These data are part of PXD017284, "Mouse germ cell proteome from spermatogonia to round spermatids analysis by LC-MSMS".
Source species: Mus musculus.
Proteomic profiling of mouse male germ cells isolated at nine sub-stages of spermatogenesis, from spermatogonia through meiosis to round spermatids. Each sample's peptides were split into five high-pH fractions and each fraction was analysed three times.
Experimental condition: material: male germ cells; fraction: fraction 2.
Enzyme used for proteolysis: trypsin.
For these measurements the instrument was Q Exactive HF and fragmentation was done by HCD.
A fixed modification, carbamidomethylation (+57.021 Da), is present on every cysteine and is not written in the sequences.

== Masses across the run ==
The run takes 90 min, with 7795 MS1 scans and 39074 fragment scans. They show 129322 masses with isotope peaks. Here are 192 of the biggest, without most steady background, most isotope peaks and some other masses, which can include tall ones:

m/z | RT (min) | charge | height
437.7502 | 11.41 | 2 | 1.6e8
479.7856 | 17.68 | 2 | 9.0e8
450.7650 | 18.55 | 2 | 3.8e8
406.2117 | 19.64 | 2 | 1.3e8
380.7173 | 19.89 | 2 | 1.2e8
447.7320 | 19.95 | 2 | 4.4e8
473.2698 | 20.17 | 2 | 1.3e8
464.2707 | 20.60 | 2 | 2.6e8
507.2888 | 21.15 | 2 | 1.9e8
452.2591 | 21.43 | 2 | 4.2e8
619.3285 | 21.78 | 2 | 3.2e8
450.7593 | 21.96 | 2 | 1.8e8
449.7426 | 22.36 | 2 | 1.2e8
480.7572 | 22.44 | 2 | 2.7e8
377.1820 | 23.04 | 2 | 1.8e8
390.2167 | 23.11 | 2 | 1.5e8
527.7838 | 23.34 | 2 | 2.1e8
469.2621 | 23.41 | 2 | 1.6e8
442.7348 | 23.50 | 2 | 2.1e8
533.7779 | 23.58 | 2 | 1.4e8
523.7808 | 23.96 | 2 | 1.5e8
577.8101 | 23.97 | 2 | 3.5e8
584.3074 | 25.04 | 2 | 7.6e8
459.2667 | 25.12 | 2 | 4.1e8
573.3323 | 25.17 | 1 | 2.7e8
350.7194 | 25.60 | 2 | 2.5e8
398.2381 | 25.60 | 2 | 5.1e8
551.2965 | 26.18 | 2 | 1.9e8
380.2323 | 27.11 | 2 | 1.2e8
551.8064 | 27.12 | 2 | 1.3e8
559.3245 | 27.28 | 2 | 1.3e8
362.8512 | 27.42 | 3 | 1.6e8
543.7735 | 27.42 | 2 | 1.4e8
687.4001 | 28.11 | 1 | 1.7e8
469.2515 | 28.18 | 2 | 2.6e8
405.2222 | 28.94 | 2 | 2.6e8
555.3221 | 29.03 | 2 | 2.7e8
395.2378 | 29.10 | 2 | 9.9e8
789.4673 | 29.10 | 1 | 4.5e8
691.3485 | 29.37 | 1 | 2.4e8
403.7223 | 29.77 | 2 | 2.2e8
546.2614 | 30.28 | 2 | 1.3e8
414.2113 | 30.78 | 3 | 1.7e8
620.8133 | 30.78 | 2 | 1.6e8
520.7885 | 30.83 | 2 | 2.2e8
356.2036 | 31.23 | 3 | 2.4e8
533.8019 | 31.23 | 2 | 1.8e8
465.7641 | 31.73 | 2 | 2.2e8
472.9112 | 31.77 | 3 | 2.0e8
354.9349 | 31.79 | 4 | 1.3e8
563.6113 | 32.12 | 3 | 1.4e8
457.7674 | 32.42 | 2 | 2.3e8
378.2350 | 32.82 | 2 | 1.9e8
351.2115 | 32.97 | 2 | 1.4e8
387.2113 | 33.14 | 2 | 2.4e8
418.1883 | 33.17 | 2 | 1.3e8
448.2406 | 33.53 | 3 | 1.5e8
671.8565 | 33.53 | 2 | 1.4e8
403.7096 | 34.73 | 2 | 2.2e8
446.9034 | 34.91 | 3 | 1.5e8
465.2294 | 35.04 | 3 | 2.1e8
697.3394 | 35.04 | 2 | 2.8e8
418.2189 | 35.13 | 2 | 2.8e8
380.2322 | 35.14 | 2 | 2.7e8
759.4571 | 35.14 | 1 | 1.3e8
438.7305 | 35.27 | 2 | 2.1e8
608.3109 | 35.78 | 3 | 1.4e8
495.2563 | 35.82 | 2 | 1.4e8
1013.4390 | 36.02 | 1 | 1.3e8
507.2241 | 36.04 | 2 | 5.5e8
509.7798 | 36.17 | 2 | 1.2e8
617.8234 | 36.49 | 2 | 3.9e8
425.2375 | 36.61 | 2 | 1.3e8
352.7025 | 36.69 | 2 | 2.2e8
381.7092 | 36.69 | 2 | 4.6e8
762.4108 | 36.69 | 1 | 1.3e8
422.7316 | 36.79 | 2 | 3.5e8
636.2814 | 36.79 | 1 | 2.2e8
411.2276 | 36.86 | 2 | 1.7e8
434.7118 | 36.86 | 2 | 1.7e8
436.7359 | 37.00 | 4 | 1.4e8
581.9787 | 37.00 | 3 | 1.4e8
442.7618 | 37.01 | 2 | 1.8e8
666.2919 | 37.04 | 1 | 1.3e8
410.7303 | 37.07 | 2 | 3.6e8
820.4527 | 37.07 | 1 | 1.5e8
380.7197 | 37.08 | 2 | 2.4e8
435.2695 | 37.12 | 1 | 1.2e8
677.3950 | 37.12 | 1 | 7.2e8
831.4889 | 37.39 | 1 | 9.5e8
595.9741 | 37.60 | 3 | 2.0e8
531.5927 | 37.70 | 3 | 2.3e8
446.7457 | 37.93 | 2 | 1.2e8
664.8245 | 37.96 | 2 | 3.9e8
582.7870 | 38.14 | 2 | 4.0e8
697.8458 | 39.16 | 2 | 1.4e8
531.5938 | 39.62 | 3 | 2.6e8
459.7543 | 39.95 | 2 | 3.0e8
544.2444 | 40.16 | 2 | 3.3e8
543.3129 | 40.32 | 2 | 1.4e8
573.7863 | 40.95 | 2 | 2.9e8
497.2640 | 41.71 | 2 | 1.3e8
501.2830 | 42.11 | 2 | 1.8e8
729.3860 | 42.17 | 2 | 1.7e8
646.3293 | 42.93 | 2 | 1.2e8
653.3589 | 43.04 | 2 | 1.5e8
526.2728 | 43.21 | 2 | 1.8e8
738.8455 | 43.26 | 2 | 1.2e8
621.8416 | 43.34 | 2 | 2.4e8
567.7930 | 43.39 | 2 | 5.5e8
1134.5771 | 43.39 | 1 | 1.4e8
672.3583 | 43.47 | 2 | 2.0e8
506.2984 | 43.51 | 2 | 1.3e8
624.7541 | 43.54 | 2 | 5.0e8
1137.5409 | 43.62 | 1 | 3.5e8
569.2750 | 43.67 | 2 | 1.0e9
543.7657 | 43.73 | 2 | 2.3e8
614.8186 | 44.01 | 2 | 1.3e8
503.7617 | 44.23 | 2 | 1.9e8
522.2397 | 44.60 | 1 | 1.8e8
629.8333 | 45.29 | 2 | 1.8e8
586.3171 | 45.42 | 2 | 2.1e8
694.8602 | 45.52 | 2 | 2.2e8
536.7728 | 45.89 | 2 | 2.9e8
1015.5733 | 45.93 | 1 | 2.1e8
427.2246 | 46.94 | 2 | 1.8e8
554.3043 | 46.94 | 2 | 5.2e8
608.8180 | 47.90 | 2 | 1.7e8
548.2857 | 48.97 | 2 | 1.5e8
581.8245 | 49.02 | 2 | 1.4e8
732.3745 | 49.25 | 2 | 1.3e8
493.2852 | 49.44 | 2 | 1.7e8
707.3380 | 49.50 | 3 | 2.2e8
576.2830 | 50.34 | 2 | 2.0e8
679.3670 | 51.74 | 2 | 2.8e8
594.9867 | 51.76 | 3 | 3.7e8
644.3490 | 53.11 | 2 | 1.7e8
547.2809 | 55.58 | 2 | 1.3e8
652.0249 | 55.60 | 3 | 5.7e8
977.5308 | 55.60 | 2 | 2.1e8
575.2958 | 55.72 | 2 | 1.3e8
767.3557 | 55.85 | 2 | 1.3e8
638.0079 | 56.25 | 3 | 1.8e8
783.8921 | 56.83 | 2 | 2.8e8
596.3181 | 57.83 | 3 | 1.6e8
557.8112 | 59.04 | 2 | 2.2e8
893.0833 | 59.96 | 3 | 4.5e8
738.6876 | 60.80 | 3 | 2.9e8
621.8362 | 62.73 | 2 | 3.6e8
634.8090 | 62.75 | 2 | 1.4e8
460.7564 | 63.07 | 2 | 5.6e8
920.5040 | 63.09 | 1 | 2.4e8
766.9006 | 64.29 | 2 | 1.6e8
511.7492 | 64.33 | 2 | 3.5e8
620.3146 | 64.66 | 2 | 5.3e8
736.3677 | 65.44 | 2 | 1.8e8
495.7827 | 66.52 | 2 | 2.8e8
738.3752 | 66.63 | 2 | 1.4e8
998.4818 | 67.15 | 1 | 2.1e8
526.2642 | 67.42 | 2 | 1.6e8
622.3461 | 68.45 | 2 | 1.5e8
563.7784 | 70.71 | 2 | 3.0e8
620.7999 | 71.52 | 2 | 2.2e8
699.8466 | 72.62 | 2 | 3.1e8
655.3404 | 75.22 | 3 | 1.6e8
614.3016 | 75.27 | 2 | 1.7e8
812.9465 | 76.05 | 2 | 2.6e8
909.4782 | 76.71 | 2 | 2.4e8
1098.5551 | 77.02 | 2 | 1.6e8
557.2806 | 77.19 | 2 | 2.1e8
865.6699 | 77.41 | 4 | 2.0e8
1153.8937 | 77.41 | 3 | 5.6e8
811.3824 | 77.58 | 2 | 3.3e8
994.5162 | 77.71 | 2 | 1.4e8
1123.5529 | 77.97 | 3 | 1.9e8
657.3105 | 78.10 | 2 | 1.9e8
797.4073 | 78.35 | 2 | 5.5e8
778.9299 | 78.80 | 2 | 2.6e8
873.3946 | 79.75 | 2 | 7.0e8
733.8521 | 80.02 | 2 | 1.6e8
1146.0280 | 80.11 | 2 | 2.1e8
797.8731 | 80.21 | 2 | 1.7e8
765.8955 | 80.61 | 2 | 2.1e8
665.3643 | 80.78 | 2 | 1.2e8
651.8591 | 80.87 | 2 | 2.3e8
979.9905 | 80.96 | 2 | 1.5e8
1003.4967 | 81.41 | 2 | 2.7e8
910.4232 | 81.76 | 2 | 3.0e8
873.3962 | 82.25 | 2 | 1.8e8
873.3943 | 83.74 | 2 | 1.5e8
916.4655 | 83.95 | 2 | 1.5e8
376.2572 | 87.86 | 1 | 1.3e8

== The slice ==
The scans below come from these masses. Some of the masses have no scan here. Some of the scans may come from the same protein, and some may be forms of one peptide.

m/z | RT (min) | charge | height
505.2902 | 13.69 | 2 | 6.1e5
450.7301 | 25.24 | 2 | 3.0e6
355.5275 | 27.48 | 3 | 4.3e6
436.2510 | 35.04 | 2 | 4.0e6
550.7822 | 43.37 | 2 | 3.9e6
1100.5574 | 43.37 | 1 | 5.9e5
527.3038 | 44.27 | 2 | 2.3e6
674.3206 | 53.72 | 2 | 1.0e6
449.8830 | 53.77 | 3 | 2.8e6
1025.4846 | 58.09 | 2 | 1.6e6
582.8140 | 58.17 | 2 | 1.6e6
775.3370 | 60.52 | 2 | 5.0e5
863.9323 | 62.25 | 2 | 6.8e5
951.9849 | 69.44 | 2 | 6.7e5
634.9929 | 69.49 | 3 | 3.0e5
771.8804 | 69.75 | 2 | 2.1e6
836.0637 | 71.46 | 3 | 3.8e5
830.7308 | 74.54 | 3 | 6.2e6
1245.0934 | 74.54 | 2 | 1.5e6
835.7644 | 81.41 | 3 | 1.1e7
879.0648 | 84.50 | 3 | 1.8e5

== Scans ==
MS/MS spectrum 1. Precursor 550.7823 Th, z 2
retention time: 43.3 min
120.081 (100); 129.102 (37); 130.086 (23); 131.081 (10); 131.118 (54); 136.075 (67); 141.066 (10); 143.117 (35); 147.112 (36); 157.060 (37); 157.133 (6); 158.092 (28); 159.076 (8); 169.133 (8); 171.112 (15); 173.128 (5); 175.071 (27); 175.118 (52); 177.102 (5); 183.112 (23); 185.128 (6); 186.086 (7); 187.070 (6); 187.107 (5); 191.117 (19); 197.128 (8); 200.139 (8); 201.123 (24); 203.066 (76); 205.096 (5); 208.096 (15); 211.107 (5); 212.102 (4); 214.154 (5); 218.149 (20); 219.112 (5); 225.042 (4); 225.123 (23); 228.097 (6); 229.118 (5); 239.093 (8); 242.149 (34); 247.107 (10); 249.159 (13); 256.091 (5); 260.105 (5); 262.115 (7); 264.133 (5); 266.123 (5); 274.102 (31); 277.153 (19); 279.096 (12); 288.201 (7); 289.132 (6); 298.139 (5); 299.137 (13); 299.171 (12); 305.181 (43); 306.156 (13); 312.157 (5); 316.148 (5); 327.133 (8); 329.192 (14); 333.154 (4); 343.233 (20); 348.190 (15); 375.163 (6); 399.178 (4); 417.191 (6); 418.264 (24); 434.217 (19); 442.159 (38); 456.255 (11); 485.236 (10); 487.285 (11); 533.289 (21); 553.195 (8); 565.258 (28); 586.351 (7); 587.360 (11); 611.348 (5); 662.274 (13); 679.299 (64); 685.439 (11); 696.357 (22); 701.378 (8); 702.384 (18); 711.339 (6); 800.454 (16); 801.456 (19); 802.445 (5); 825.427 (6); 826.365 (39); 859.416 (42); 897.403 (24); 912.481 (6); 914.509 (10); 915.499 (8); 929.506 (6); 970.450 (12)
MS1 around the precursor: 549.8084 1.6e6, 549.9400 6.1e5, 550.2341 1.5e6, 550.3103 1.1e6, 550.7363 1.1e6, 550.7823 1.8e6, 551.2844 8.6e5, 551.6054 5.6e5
Suggested sequence: LQYYDISAK (confidence 99%)
Labelled peaks:
* 129.102 = y1-H2O
* 130.086 = y1-NH3
* 136.075 = imm Y
* 147.112 = y1
* 200.139 = y2-H2O
* 201.123 = y2-NH3
* 214.154 = a2
* 218.149 = y2
* 225.123 = b2-NH3
* 242.149 = b2
* 298.139 = internal DIS-H2O
* 305.181 = y3
* 316.148 = internal DIS
* 418.264 = y4
* 442.159 = internal YYD
* 485.236 = y8-H2O^2
* 533.289 = y5
* 696.357 = y6
* 859.416 = y7
* 970.450 = y8-NH3

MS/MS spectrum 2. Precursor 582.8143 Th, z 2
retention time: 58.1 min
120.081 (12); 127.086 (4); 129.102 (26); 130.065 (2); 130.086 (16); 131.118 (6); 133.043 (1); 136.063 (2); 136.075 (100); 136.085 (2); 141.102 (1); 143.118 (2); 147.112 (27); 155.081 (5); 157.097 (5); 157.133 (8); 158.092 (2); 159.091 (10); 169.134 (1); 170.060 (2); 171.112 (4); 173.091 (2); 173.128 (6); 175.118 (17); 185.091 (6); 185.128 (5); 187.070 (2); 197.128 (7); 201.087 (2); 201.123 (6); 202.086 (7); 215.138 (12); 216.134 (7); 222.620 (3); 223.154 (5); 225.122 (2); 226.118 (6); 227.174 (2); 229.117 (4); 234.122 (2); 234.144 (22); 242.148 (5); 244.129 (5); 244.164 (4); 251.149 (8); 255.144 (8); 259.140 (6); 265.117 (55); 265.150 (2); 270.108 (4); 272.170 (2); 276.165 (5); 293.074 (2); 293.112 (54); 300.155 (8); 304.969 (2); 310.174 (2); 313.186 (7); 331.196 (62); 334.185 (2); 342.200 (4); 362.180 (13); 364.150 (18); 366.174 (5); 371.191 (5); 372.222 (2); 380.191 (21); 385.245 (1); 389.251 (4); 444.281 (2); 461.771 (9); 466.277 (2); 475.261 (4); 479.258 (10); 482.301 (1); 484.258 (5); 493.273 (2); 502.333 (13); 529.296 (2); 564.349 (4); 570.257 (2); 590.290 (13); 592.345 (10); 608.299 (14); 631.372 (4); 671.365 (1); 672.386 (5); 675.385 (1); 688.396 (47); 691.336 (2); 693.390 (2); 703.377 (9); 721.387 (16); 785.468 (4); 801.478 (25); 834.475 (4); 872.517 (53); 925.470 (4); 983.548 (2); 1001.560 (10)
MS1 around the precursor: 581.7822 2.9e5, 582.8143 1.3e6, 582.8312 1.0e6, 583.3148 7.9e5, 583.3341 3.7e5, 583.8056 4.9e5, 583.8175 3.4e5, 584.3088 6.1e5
Suggested sequence: YEALGEIITR (confidence 99%)
Labelled peaks:
* 136.075 = imm Y
* 143.118 = internal LG-CO
* 157.133 = internal AL-CO
* 158.092 = y1-NH3
* 171.112 = internal LG
* 173.091 = internal EA-CO
* 175.118 = y1
* 185.128 = internal AL
* 187.070 = internal GE
* 197.128 = internal IT-H2O
* 201.087 = internal EA
* 215.138 = internal IT
* 227.174 = internal II
* 242.148 = internal ALG
* 259.140 = y2-NH3
* 265.117 = a2
* 276.165 = y2
* 293.112 = b2
* 300.155 = internal LGE
* 364.150 = b3
* 371.191 = internal EALG
* 372.222 = y3-NH3
* 389.251 = y3
* 502.333 = y4
* 631.372 = y5
* 671.365 = y6-NH3
* 688.396 = y6
* 801.478 = y7
* 872.517 = y8
* 983.548 = y9-H2O
* 1001.560 = y9

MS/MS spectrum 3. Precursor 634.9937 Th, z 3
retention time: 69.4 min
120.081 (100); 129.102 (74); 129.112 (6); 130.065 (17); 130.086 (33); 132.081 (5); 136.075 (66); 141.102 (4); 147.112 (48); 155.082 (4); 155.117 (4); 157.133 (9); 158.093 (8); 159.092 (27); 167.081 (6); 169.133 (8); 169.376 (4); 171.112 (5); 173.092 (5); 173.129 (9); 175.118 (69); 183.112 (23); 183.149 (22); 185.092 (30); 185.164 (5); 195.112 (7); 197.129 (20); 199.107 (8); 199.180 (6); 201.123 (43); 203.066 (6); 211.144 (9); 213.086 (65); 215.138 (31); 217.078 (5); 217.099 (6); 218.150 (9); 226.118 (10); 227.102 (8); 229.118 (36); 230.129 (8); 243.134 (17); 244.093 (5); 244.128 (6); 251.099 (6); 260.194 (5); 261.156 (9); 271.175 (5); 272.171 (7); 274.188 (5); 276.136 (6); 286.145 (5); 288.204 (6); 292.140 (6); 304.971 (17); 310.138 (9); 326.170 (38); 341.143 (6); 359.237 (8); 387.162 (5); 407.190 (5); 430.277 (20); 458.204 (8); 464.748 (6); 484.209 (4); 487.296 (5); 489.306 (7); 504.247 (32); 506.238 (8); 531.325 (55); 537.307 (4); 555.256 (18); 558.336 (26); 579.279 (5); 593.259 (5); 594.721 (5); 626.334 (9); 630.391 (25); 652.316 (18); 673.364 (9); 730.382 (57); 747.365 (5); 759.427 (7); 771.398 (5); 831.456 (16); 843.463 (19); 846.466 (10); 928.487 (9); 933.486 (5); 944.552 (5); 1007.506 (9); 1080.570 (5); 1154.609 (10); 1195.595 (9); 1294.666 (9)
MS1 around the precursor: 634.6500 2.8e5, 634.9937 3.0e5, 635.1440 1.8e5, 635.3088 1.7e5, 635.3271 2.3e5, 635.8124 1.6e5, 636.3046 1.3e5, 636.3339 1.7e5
Suggested sequence: WAEAPPPPDVLGDAALQR (confidence 99%)
Labelled peaks:
* 129.112 = imm R
* 158.093 = y1-NH3
* 159.092 = imm W
* 175.118 = y1
* 230.129 = a2
* 387.162 = b3
* 458.204 = b4
* 487.296 = y4
* 555.256 = b5
* 558.336 = y5
* 626.334 = y12^2
* 652.316 = b6
* 673.364 = y6
* 730.382 = y7
* 843.463 = y8
* 1154.609 = y11

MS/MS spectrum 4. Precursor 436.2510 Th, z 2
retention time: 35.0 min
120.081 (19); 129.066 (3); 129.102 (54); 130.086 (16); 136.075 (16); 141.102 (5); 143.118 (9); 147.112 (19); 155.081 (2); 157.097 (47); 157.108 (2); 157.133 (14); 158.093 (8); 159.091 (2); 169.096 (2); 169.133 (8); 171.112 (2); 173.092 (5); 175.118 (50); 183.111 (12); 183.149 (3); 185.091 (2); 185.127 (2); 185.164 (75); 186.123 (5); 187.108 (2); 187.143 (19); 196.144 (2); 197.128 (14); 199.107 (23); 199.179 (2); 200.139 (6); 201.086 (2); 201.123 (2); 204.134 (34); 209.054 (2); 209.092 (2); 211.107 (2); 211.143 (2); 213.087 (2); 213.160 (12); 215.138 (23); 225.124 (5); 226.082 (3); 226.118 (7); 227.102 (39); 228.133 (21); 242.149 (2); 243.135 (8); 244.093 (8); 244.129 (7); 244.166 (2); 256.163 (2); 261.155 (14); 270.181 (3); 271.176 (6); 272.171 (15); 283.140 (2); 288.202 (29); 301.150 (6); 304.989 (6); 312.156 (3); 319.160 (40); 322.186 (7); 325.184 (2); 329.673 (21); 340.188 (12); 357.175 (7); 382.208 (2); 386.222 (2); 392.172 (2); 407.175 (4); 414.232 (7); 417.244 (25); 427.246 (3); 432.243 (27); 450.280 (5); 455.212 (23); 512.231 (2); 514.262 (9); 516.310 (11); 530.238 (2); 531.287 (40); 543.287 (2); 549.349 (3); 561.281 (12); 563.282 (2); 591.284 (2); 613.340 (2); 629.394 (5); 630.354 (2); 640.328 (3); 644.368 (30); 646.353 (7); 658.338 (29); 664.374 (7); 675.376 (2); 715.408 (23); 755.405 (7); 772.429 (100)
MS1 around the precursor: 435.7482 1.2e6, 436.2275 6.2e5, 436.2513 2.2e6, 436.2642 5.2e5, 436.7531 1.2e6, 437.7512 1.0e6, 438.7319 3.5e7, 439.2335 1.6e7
Suggested sequence: VGALNELR (confidence 99%)
Labelled peaks:
* 129.102 = a2
* 157.097 = b2
* 157.108 = y1-H2O
* 158.093 = y1-NH3
* 175.118 = y1
* 200.139 = a3
* 228.133 = b3
* 242.149 = internal GAL
* 271.176 = y2-NH3
* 288.202 = y2
* 357.175 = internal LNE
* 417.244 = y3
* 427.246 = precursor-H2O^2
* 514.262 = y4-NH3
* 531.287 = y4
* 644.368 = y5
* 715.408 = y6
* 755.405 = y7-NH3
* 772.429 = y7

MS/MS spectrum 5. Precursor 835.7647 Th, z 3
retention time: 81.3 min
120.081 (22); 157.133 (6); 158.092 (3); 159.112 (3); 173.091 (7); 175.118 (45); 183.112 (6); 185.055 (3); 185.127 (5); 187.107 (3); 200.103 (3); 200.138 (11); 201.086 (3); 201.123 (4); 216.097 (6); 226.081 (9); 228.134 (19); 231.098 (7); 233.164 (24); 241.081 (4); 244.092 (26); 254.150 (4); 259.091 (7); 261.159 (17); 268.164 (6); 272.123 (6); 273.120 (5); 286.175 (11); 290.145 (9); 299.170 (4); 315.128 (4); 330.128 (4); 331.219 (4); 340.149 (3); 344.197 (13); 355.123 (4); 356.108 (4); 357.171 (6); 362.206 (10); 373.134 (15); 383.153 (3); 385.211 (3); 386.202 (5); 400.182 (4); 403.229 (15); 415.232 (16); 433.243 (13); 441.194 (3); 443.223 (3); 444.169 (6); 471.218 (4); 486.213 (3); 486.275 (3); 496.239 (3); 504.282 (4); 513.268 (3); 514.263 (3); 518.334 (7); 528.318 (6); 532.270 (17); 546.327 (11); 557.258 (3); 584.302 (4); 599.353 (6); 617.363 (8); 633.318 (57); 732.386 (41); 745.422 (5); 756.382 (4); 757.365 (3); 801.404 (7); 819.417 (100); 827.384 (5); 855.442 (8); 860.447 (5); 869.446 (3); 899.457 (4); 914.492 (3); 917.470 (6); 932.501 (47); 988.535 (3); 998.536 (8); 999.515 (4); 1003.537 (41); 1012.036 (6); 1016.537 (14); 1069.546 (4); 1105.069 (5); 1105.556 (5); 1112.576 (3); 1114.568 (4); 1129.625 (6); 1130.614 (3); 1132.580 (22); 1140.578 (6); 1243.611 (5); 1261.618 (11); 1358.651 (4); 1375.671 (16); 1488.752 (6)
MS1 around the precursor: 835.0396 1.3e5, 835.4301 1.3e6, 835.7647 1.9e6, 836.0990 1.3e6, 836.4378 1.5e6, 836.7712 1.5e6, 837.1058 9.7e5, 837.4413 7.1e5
Suggested sequence: no confident match

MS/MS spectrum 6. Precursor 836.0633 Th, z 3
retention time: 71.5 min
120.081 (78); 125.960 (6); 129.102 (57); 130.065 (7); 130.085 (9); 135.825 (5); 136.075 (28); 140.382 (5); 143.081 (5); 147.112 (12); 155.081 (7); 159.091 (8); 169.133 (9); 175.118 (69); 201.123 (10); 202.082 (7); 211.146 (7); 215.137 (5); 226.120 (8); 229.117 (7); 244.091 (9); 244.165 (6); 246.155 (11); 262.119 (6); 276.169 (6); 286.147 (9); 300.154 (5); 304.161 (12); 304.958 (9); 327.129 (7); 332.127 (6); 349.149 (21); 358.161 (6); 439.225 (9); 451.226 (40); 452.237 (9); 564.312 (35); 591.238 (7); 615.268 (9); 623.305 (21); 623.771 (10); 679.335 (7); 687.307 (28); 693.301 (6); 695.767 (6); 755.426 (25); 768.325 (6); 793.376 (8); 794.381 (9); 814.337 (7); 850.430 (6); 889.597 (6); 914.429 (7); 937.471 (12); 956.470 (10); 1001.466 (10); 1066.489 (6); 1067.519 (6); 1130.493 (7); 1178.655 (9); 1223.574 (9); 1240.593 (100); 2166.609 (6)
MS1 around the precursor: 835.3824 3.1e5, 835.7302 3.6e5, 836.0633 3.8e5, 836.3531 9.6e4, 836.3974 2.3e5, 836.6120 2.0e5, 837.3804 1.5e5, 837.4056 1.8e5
Suggested sequence: KLEDLGVFNETEESNLTM(+15.99)YTR picked at isotope +1 (confidence 90%)
Labelled peaks:
* 120.081 = imm F
* 136.075 = imm Y
* 175.118 = y1
* 276.169 = y2
* 304.161 = internal GVF
* 358.161 = internal LED
* 439.225 = y3
* 679.335 = b12-H2O^2
* 687.307 = y5
* 755.426 = b7
* 850.430 = y7-CH4SO
* 914.429 = y7
* 937.471 = y8-CH4SO
* 1001.466 = y8
* 1130.493 = y9

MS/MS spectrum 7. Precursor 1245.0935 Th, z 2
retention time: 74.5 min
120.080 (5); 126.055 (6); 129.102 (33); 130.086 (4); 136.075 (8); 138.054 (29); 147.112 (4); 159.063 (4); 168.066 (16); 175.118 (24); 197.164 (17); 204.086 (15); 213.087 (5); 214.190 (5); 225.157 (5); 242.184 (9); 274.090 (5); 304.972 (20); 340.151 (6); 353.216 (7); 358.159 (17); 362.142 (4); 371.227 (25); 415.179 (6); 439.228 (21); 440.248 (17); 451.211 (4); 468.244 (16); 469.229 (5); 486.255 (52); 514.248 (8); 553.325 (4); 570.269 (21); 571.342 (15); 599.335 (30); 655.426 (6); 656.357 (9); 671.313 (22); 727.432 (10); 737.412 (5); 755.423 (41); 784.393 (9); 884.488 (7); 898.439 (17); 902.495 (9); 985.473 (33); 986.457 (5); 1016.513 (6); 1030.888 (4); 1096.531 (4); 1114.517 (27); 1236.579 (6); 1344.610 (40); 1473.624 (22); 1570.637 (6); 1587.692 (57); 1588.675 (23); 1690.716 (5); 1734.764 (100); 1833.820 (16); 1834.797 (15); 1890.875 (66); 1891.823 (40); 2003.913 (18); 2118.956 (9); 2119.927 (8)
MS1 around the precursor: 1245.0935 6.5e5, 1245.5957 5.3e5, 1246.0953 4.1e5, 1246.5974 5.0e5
Suggested sequence: KLEDLGVFNETEESNLTMYTR (confidence 99%)
Labelled peaks:
* 120.080 = imm F
* 136.075 = imm Y
* 175.118 = y1
* 214.190 = a2
* 225.157 = b2-NH3
* 242.184 = b2
* 340.151 = internal LED-H2O
* 353.216 = b3-H2O
* 358.159 = internal LED
* 371.227 = b3
* 415.179 = internal EDLG
* 439.228 = y3
* 468.244 = b4-H2O
* 469.229 = b4-NH3
* 486.255 = b4
* 570.269 = y4
* 571.342 = a5
* 599.335 = b5
* 656.357 = b6
* 671.313 = y5
* 727.432 = a7
* 737.412 = b7-H2O
* 755.423 = b7
* 784.393 = y6
* 884.488 = b8-H2O
* 898.439 = y7
* 902.495 = b8
* 985.473 = y8
* 1114.517 = y9
* 1236.579 = precursor-NH3^2
* 1344.610 = y11
* 1473.624 = y12
* 1587.692 = y13
* 1734.764 = y14
* 1833.820 = y15
* 1890.875 = y16
* 2003.913 = y17
* 2118.956 = y18

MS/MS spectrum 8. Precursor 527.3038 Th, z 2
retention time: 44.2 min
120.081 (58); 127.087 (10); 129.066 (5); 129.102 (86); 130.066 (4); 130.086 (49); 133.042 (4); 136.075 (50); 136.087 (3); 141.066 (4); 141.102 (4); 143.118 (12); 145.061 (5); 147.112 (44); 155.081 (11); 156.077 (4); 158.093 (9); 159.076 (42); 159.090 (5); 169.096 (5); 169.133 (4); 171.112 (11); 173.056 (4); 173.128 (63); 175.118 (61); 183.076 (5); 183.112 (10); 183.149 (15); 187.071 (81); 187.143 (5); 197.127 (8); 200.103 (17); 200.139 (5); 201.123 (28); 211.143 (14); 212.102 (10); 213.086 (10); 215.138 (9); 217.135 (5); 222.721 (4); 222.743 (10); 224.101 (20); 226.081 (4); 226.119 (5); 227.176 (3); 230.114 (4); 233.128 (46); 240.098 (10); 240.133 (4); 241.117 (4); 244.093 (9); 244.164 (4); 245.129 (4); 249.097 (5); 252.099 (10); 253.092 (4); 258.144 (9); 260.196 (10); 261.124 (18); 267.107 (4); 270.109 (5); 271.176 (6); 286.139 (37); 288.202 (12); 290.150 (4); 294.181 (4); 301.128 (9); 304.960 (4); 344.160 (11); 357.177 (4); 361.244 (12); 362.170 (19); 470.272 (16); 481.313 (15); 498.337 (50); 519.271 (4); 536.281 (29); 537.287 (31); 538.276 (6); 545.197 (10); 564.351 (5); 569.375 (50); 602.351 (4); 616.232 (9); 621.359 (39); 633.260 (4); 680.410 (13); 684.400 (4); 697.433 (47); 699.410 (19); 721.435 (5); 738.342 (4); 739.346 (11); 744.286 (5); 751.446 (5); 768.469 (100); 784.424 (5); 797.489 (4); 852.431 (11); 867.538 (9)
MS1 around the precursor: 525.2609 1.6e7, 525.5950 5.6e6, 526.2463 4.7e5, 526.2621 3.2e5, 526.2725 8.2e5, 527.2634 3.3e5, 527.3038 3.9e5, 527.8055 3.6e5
Suggested sequence: DAVAQAPLLR (confidence 99%)
Labelled peaks:
* 158.093 = y1-NH3
* 159.076 = a2
* 175.118 = y1
* 187.071 = b2
* 258.144 = a3
* 271.176 = y2-NH3
* 286.139 = b3
* 288.202 = y2
* 357.177 = b4
* 481.313 = y4-NH3
* 498.337 = y4
* 569.375 = y5
* 680.410 = y6-NH3
* 697.433 = y6
* 751.446 = y7-NH3
* 768.469 = y7
* 867.538 = y8

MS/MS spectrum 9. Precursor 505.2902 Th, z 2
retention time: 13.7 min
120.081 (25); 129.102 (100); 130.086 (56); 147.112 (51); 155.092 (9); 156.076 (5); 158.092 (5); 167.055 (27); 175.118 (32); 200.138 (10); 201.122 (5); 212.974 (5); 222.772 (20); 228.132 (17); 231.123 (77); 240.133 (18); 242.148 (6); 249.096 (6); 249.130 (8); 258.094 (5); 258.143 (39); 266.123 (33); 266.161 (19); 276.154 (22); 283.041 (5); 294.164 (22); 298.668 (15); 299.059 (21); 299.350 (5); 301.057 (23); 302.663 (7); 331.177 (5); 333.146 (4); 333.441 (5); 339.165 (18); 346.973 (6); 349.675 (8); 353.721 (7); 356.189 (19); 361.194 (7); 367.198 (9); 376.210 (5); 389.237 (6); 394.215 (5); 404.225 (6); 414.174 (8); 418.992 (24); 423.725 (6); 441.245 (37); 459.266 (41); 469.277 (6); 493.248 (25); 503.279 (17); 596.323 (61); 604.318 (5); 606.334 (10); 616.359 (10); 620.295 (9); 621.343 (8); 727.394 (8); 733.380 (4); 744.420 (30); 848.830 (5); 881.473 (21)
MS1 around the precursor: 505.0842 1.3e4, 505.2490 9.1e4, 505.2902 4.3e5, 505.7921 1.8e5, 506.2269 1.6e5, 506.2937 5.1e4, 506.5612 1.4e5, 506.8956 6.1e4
Suggested sequence: KHQINIEK (confidence 99%)
Labelled peaks:
* 129.102 = y1-H2O
* 130.086 = y1-NH3
* 147.112 = y1
* 249.130 = b2-NH3
* 258.143 = y2-H2O
* 266.161 = b2
* 276.154 = y2
* 302.663 = b5-NH3^2
* 356.189 = internal QIN
* 376.210 = b3-H2O
* 389.237 = y3
* 394.215 = b3
* 423.725 = b7-NH3^2
* 441.245 = y7^2
* 469.277 = internal QINI
* 493.248 = internal HQIN
* 503.279 = y4
* 604.318 = b5-NH3
* 616.359 = y5
* 621.343 = b5
* 727.394 = y6-NH3
* 744.420 = y6
* 881.473 = y7

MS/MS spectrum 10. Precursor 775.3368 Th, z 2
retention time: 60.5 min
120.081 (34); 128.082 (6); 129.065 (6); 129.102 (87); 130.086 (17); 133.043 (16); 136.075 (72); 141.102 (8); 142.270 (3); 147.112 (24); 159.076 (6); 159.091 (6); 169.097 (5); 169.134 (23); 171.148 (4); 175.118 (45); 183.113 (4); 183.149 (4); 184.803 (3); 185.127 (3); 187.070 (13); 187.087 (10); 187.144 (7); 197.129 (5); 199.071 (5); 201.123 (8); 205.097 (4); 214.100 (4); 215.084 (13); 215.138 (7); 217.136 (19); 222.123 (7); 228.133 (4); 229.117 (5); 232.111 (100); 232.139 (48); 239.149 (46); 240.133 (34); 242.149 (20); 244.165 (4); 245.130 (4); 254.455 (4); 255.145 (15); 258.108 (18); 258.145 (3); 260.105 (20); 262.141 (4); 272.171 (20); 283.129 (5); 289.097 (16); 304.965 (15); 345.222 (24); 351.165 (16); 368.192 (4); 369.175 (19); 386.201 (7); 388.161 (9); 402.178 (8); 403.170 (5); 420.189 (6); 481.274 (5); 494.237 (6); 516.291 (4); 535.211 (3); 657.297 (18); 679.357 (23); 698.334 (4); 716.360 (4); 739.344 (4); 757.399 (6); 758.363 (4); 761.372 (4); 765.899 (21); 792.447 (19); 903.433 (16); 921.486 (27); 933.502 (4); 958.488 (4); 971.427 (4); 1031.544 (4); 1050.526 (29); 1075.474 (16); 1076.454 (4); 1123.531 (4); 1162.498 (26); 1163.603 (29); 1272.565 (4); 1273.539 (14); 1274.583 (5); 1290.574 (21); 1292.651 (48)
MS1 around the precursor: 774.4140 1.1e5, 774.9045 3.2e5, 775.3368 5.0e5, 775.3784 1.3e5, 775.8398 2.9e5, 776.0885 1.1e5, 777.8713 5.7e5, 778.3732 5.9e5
Suggested sequence: CVQSGDFVYFDGR (confidence 99%)
Labelled peaks:
* 120.081 = imm F
* 133.043 = a1
* 136.075 = imm Y
* 175.118 = y1
* 232.111 = a2
* 232.139 = y2
* 260.105 = b2
* 388.161 = b3
* 494.237 = y4
* 657.297 = y5
* 739.344 = y6-NH3
* 903.433 = y7
* 1075.474 = y9
* 1162.498 = y10
* 1272.565 = y11-H2O
* 1273.539 = y11-NH3
* 1290.574 = y11
Further peaks fit a co-eluting peptide: QKELEEIYMLPR, 2+, precursor 774.91. Ions: y2 272.171, b3 386.201, y4 516.291, y5 679.357, y7 921.486, y8 1050.526, y9 1163.603, y10 1292.651

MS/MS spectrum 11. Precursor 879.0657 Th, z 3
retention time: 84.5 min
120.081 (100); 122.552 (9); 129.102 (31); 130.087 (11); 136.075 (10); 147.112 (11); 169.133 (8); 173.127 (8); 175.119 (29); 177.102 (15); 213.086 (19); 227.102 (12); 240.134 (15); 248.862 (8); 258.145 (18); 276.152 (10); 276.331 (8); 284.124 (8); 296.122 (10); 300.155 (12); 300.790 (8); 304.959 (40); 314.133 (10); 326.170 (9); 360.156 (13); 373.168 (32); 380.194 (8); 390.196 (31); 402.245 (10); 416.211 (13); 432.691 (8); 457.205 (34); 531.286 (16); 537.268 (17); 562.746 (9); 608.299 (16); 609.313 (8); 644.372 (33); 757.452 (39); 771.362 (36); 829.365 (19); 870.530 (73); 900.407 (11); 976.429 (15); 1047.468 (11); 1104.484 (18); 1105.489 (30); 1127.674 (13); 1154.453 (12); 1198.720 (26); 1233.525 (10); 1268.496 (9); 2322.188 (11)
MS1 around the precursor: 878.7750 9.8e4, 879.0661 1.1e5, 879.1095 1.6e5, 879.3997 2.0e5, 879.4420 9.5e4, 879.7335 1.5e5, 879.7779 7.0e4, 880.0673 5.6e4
Suggested sequence: KDEPPFDFPDTLEGFEYAFNEK (confidence 99%)
Labelled peaks:
* 120.081 = imm F
* 129.102 = y1-H2O
* 130.087 = y1-NH3
* 136.075 = imm Y
* 147.112 = y1
* 227.102 = b2-NH3
* 258.145 = y2-H2O
* 276.152 = y2
* 296.122 = internal PDT-H2O
* 300.155 = internal LEG
* 314.133 = internal PDT
* 373.168 = b3
* 390.196 = y3
* 457.205 = internal PPFD
* 537.268 = y4
* 608.299 = y5
* 771.362 = y6
* 829.365 = b7
* 900.407 = y7
* 976.429 = b8
* 1047.468 = y8
* 1104.484 = y9
* 1233.525 = y10

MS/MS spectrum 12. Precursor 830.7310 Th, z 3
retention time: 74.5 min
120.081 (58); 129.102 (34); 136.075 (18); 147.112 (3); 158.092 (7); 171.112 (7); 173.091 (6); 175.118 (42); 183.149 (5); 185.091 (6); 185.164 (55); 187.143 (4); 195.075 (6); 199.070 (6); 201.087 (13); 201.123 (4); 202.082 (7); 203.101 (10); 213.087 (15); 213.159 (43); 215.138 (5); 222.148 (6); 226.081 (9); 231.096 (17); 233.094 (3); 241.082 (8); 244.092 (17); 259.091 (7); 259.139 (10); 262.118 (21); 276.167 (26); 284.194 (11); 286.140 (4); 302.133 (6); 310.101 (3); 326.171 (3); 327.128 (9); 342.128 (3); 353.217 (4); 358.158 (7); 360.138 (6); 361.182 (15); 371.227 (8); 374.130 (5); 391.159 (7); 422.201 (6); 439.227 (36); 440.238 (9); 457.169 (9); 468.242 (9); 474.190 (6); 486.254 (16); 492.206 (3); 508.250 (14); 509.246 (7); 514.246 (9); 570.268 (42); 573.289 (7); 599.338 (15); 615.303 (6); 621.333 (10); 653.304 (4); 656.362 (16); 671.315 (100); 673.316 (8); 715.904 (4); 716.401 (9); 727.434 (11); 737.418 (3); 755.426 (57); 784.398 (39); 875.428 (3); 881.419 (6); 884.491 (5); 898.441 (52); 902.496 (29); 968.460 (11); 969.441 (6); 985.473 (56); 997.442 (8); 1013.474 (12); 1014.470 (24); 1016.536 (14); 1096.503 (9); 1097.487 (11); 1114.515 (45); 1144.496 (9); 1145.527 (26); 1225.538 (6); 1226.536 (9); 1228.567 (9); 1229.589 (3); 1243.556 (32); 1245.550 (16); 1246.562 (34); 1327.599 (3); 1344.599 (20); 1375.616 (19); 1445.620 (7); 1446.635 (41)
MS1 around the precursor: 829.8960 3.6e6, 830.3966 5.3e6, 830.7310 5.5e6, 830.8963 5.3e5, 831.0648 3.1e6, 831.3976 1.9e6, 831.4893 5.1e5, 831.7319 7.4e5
Suggested sequence: KLEDLGVFNETEESNLTMYTR picked at isotope +1 (confidence 99%)
Labelled peaks:
* 120.081 = imm F
* 136.075 = imm Y
* 158.092 = y1-NH3
* 171.112 = internal LG
* 175.118 = y1
* 187.143 = internal LT-CO
* 202.082 = internal SN
* 203.101 = internal ET-CO
* 213.087 = internal ET-H2O
* 215.138 = internal LT
* 226.081 = internal NE-H2O
* 231.096 = internal ET
* 233.094 = internal TM
* 241.082 = internal EE-H2O
* 244.092 = internal NE
* 259.091 = internal EE
* 259.139 = y2-NH3
* 262.118 = internal FN
* 276.167 = y2
* 286.140 = internal DLG
* 342.128 = internal ETE-H2O
* 353.217 = b3-H2O
* 358.158 = internal LED
* 360.138 = internal ETE
* 371.227 = b3
* 391.159 = internal FNE
* 422.201 = y3-NH3
* 439.227 = y3
* 468.242 = b4-H2O
* 486.254 = b4
* 492.206 = internal FNET
* 570.268 = y4
* 573.289 = b10^2
* 599.338 = b5
* 615.303 = b11-NH3^2
* 653.304 = y5-H2O
* 656.362 = b6
* 671.315 = y5
* 727.434 = a7
* 737.418 = b7-H2O
* 755.426 = b7
* 784.398 = y6
* 881.419 = y7-NH3
* 884.491 = b8-H2O
* 898.441 = y7
* 902.496 = b8
* 985.473 = y8
* 1016.536 = b9
* 1096.503 = y9-H2O
* 1097.487 = y9-NH3
* 1114.515 = y9
* 1225.538 = y10-H2O
* 1226.536 = y10-NH3
* 1229.589 = b11-NH3
* 1243.556 = y10
* 1344.599 = y11

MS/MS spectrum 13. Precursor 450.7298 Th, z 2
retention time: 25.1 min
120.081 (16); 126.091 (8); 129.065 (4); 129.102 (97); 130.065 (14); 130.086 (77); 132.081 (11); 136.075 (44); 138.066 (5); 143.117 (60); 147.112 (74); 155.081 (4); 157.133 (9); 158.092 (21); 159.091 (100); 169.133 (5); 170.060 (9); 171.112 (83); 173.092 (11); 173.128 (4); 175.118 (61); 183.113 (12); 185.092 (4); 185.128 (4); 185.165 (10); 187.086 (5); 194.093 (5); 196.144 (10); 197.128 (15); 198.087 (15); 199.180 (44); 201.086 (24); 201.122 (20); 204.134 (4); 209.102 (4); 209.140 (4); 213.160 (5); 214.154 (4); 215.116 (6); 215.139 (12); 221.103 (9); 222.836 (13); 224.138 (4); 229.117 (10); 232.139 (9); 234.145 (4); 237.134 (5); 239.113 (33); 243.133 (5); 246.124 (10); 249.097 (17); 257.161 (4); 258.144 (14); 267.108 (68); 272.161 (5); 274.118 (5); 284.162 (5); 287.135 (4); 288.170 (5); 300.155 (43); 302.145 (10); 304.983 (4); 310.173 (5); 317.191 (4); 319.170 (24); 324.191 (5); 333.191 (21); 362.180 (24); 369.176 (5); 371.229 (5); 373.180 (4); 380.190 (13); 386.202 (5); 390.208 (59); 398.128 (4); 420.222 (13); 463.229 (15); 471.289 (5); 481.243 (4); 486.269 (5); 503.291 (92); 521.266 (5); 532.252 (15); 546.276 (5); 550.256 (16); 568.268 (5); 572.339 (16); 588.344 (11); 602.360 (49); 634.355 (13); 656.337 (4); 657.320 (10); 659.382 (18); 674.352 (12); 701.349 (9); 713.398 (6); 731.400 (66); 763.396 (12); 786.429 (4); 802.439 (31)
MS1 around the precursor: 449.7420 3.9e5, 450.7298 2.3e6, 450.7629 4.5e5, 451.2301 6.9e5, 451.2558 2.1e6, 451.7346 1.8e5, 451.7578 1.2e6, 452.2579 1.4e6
Suggested sequence: HELTSWK (confidence 99%)
Labelled peaks:
* 129.102 = y1-H2O
* 130.086 = y1-NH3
* 147.112 = y1
* 159.091 = imm W
* 239.113 = a2
* 249.097 = b2-H2O
* 267.108 = b2
* 333.191 = y2
* 362.180 = b3-H2O
* 380.190 = b3
* 420.222 = y3
* 463.229 = b4-H2O
* 481.243 = b4
* 521.266 = y4
* 550.256 = b5-H2O
* 568.268 = b5
* 634.355 = y5
* 763.396 = y6
Further peaks fit a co-eluting peptide: VAEVLASGR, 2+, precursor 451.26. Ions: b2 171.112, y1 175.118, y2 232.139, b3 300.155, y3 319.170, y4 390.208, y5 503.291, y6 602.360, y7 731.400, y8 802.439

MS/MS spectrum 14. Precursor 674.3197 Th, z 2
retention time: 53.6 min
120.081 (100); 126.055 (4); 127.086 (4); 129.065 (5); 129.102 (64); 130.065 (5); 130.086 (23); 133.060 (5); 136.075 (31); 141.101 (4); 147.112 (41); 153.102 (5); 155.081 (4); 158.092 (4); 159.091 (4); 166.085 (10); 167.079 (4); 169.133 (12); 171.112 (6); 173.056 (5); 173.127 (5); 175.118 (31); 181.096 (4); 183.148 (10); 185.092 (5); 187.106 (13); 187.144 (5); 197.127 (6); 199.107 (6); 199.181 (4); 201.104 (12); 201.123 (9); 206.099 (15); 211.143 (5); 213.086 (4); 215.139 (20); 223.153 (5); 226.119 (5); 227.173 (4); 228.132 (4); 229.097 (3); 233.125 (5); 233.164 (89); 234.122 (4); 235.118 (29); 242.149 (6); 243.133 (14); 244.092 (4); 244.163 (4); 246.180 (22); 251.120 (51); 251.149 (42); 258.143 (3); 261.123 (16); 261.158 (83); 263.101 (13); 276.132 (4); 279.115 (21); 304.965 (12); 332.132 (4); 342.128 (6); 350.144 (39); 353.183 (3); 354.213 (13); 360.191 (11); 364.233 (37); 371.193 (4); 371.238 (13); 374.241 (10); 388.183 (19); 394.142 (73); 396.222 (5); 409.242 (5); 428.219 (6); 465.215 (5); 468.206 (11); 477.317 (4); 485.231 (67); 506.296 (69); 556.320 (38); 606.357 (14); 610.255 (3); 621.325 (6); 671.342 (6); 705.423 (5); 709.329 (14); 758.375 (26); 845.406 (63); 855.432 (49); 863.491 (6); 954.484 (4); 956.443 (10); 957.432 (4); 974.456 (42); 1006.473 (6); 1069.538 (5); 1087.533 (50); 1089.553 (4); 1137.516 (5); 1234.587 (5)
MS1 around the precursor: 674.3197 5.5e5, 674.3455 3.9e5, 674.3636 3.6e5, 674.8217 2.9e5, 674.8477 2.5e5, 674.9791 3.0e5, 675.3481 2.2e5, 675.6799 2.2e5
Suggested sequence: MFDVPHDPYVK (confidence 99%)
Labelled peaks:
* 120.081 = imm F
* 129.102 = y1-H2O
* 130.086 = y1-NH3
* 136.075 = imm Y
* 147.112 = y1
* 246.180 = y2
* 251.120 = a2
* 279.115 = b2
* 350.144 = internal PHD
* 360.191 = internal PYV
* 394.142 = b3
* 409.242 = y3
* 428.219 = y7^2
* 506.296 = y4
* 621.325 = y5
* 709.329 = internal PHDPYV
* 758.375 = y6
* 855.432 = y7
* 1069.538 = y9

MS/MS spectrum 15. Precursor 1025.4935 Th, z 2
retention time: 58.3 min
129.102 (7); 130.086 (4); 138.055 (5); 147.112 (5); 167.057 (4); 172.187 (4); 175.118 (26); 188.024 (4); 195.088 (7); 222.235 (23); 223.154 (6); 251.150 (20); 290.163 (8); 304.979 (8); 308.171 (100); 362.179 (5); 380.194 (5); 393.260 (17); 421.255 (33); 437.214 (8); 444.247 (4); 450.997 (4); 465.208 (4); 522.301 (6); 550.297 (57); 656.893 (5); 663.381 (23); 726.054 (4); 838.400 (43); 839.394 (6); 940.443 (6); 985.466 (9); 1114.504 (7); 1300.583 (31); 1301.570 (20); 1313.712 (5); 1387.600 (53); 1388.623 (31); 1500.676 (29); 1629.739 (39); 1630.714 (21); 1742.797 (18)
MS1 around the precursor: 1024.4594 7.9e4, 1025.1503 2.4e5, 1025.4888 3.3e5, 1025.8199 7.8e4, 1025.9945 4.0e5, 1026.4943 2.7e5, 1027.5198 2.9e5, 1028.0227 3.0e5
Suggested sequence: LGHLEISGEEFPGSSATYR (confidence 99%)
Labelled peaks:
* 175.118 = y1
* 195.088 = internal GH
* 223.154 = internal HL-CO
* 251.150 = internal HL
* 290.163 = b3-H2O
* 308.171 = b3
* 362.179 = internal HLE-H2O
* 380.194 = internal HLE
* 393.260 = a4
* 421.255 = b4
* 437.214 = internal GHLE
* 522.301 = a5
* 550.297 = b5
* 663.381 = b6
* 838.400 = y8
* 940.443 = y17^2
* 985.466 = y9
* 1114.504 = y10
* 1300.583 = y12
* 1387.600 = y13
* 1500.676 = y14
* 1629.739 = y15
* 1742.797 = y16

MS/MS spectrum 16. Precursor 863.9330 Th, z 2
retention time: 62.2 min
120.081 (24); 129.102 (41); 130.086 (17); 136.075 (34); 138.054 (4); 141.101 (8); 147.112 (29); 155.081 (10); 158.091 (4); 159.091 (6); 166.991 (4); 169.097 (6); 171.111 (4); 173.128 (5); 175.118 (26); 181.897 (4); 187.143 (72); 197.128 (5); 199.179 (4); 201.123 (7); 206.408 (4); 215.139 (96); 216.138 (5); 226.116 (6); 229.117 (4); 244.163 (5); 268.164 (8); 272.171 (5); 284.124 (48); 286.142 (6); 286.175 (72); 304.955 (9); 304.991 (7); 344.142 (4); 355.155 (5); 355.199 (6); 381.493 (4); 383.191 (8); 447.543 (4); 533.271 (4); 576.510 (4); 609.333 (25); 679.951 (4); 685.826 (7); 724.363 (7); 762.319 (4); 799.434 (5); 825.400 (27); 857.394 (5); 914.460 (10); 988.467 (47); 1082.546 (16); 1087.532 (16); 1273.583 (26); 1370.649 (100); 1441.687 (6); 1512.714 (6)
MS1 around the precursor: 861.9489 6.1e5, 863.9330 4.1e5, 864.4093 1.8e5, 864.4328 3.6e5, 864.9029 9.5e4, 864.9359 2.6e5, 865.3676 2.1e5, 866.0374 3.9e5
Suggested sequence: TLAAPGEVYTDYVATR (confidence 99%)
Labelled peaks:
* 136.075 = imm Y
* 141.101 = internal AP-CO
* 155.081 = internal PG
* 158.091 = y1-NH3
* 169.097 = internal AP
* 171.111 = internal VA
* 175.118 = y1
* 187.143 = a2
* 197.128 = b2-H2O
* 201.123 = internal EV-CO
* 215.139 = b2
* 226.116 = internal APG
* 229.117 = internal EV
* 268.164 = b3-H2O
* 284.124 = internal PGE
* 286.175 = b3
* 383.191 = internal PGEV
* 609.333 = y5
* 685.826 = y12^2
* 724.363 = y6
* 825.400 = y7
* 988.467 = y8
* 1087.532 = y9
* 1273.583 = y11
* 1370.649 = y12
* 1441.687 = y13
* 1512.714 = y14

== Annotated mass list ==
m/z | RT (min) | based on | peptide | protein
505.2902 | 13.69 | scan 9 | KHQINIEK | Stx17
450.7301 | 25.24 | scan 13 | HELTSWK | Arb2a
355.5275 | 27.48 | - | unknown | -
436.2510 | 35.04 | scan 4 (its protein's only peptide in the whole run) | VGALNELR | Ment (rests on one peptide)
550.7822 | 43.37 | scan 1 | LQYYDISAK | Ran
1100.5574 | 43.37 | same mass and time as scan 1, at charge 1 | LQYYDISAK | Ran
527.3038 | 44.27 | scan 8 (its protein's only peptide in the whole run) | DAVAQAPLLR | Phrf1 (rests on one peptide)
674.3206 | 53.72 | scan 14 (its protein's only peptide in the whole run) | MFDVPHDPYVK | Cenpk (rests on one peptide)
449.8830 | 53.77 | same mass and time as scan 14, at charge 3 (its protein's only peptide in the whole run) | MFDVPHDPYVK | Cenpk (rests on one peptide)
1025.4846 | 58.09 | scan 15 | LGHLEISGEEFPGSSATYR | Mettl2
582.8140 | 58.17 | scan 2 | YEALGEIITR | Arb2a
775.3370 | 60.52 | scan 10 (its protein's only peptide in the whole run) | CVQSGDFVYFDGR | Atg14 (rests on one peptide)
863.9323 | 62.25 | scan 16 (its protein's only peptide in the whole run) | TLAAPGEVYTDYVATR | Cdkl2 (rests on one peptide)
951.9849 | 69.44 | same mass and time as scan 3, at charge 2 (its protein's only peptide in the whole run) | WAEAPPPPDVLGDAALQR | Pdcd7 (rests on one peptide)
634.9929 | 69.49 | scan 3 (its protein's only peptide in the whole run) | WAEAPPPPDVLGDAALQR | Pdcd7 (rests on one peptide)
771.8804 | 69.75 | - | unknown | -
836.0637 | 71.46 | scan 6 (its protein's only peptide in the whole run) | KLEDLGVFNETEESNLTM(+15.99)YTR picked at isotope +1 | Atad2 (rests on one peptide)
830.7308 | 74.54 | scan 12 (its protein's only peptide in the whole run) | KLEDLGVFNETEESNLTMYTR picked at isotope +1 | Atad2 (rests on one peptide)
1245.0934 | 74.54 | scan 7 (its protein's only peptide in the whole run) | KLEDLGVFNETEESNLTMYTR | Atad2 (rests on one peptide)
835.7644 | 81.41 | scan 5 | unknown | -
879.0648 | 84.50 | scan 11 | KDEPPFDFPDTLEGFEYAFNEK | Arb2a

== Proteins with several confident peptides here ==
- Scans 2, 11 and 13: 3 peptides of Cotranscriptional regulator ARB2A (Arb2a, Q3TNH5). These scans cover residues 49-70, 98-107 and 375-381 of its 417 residues.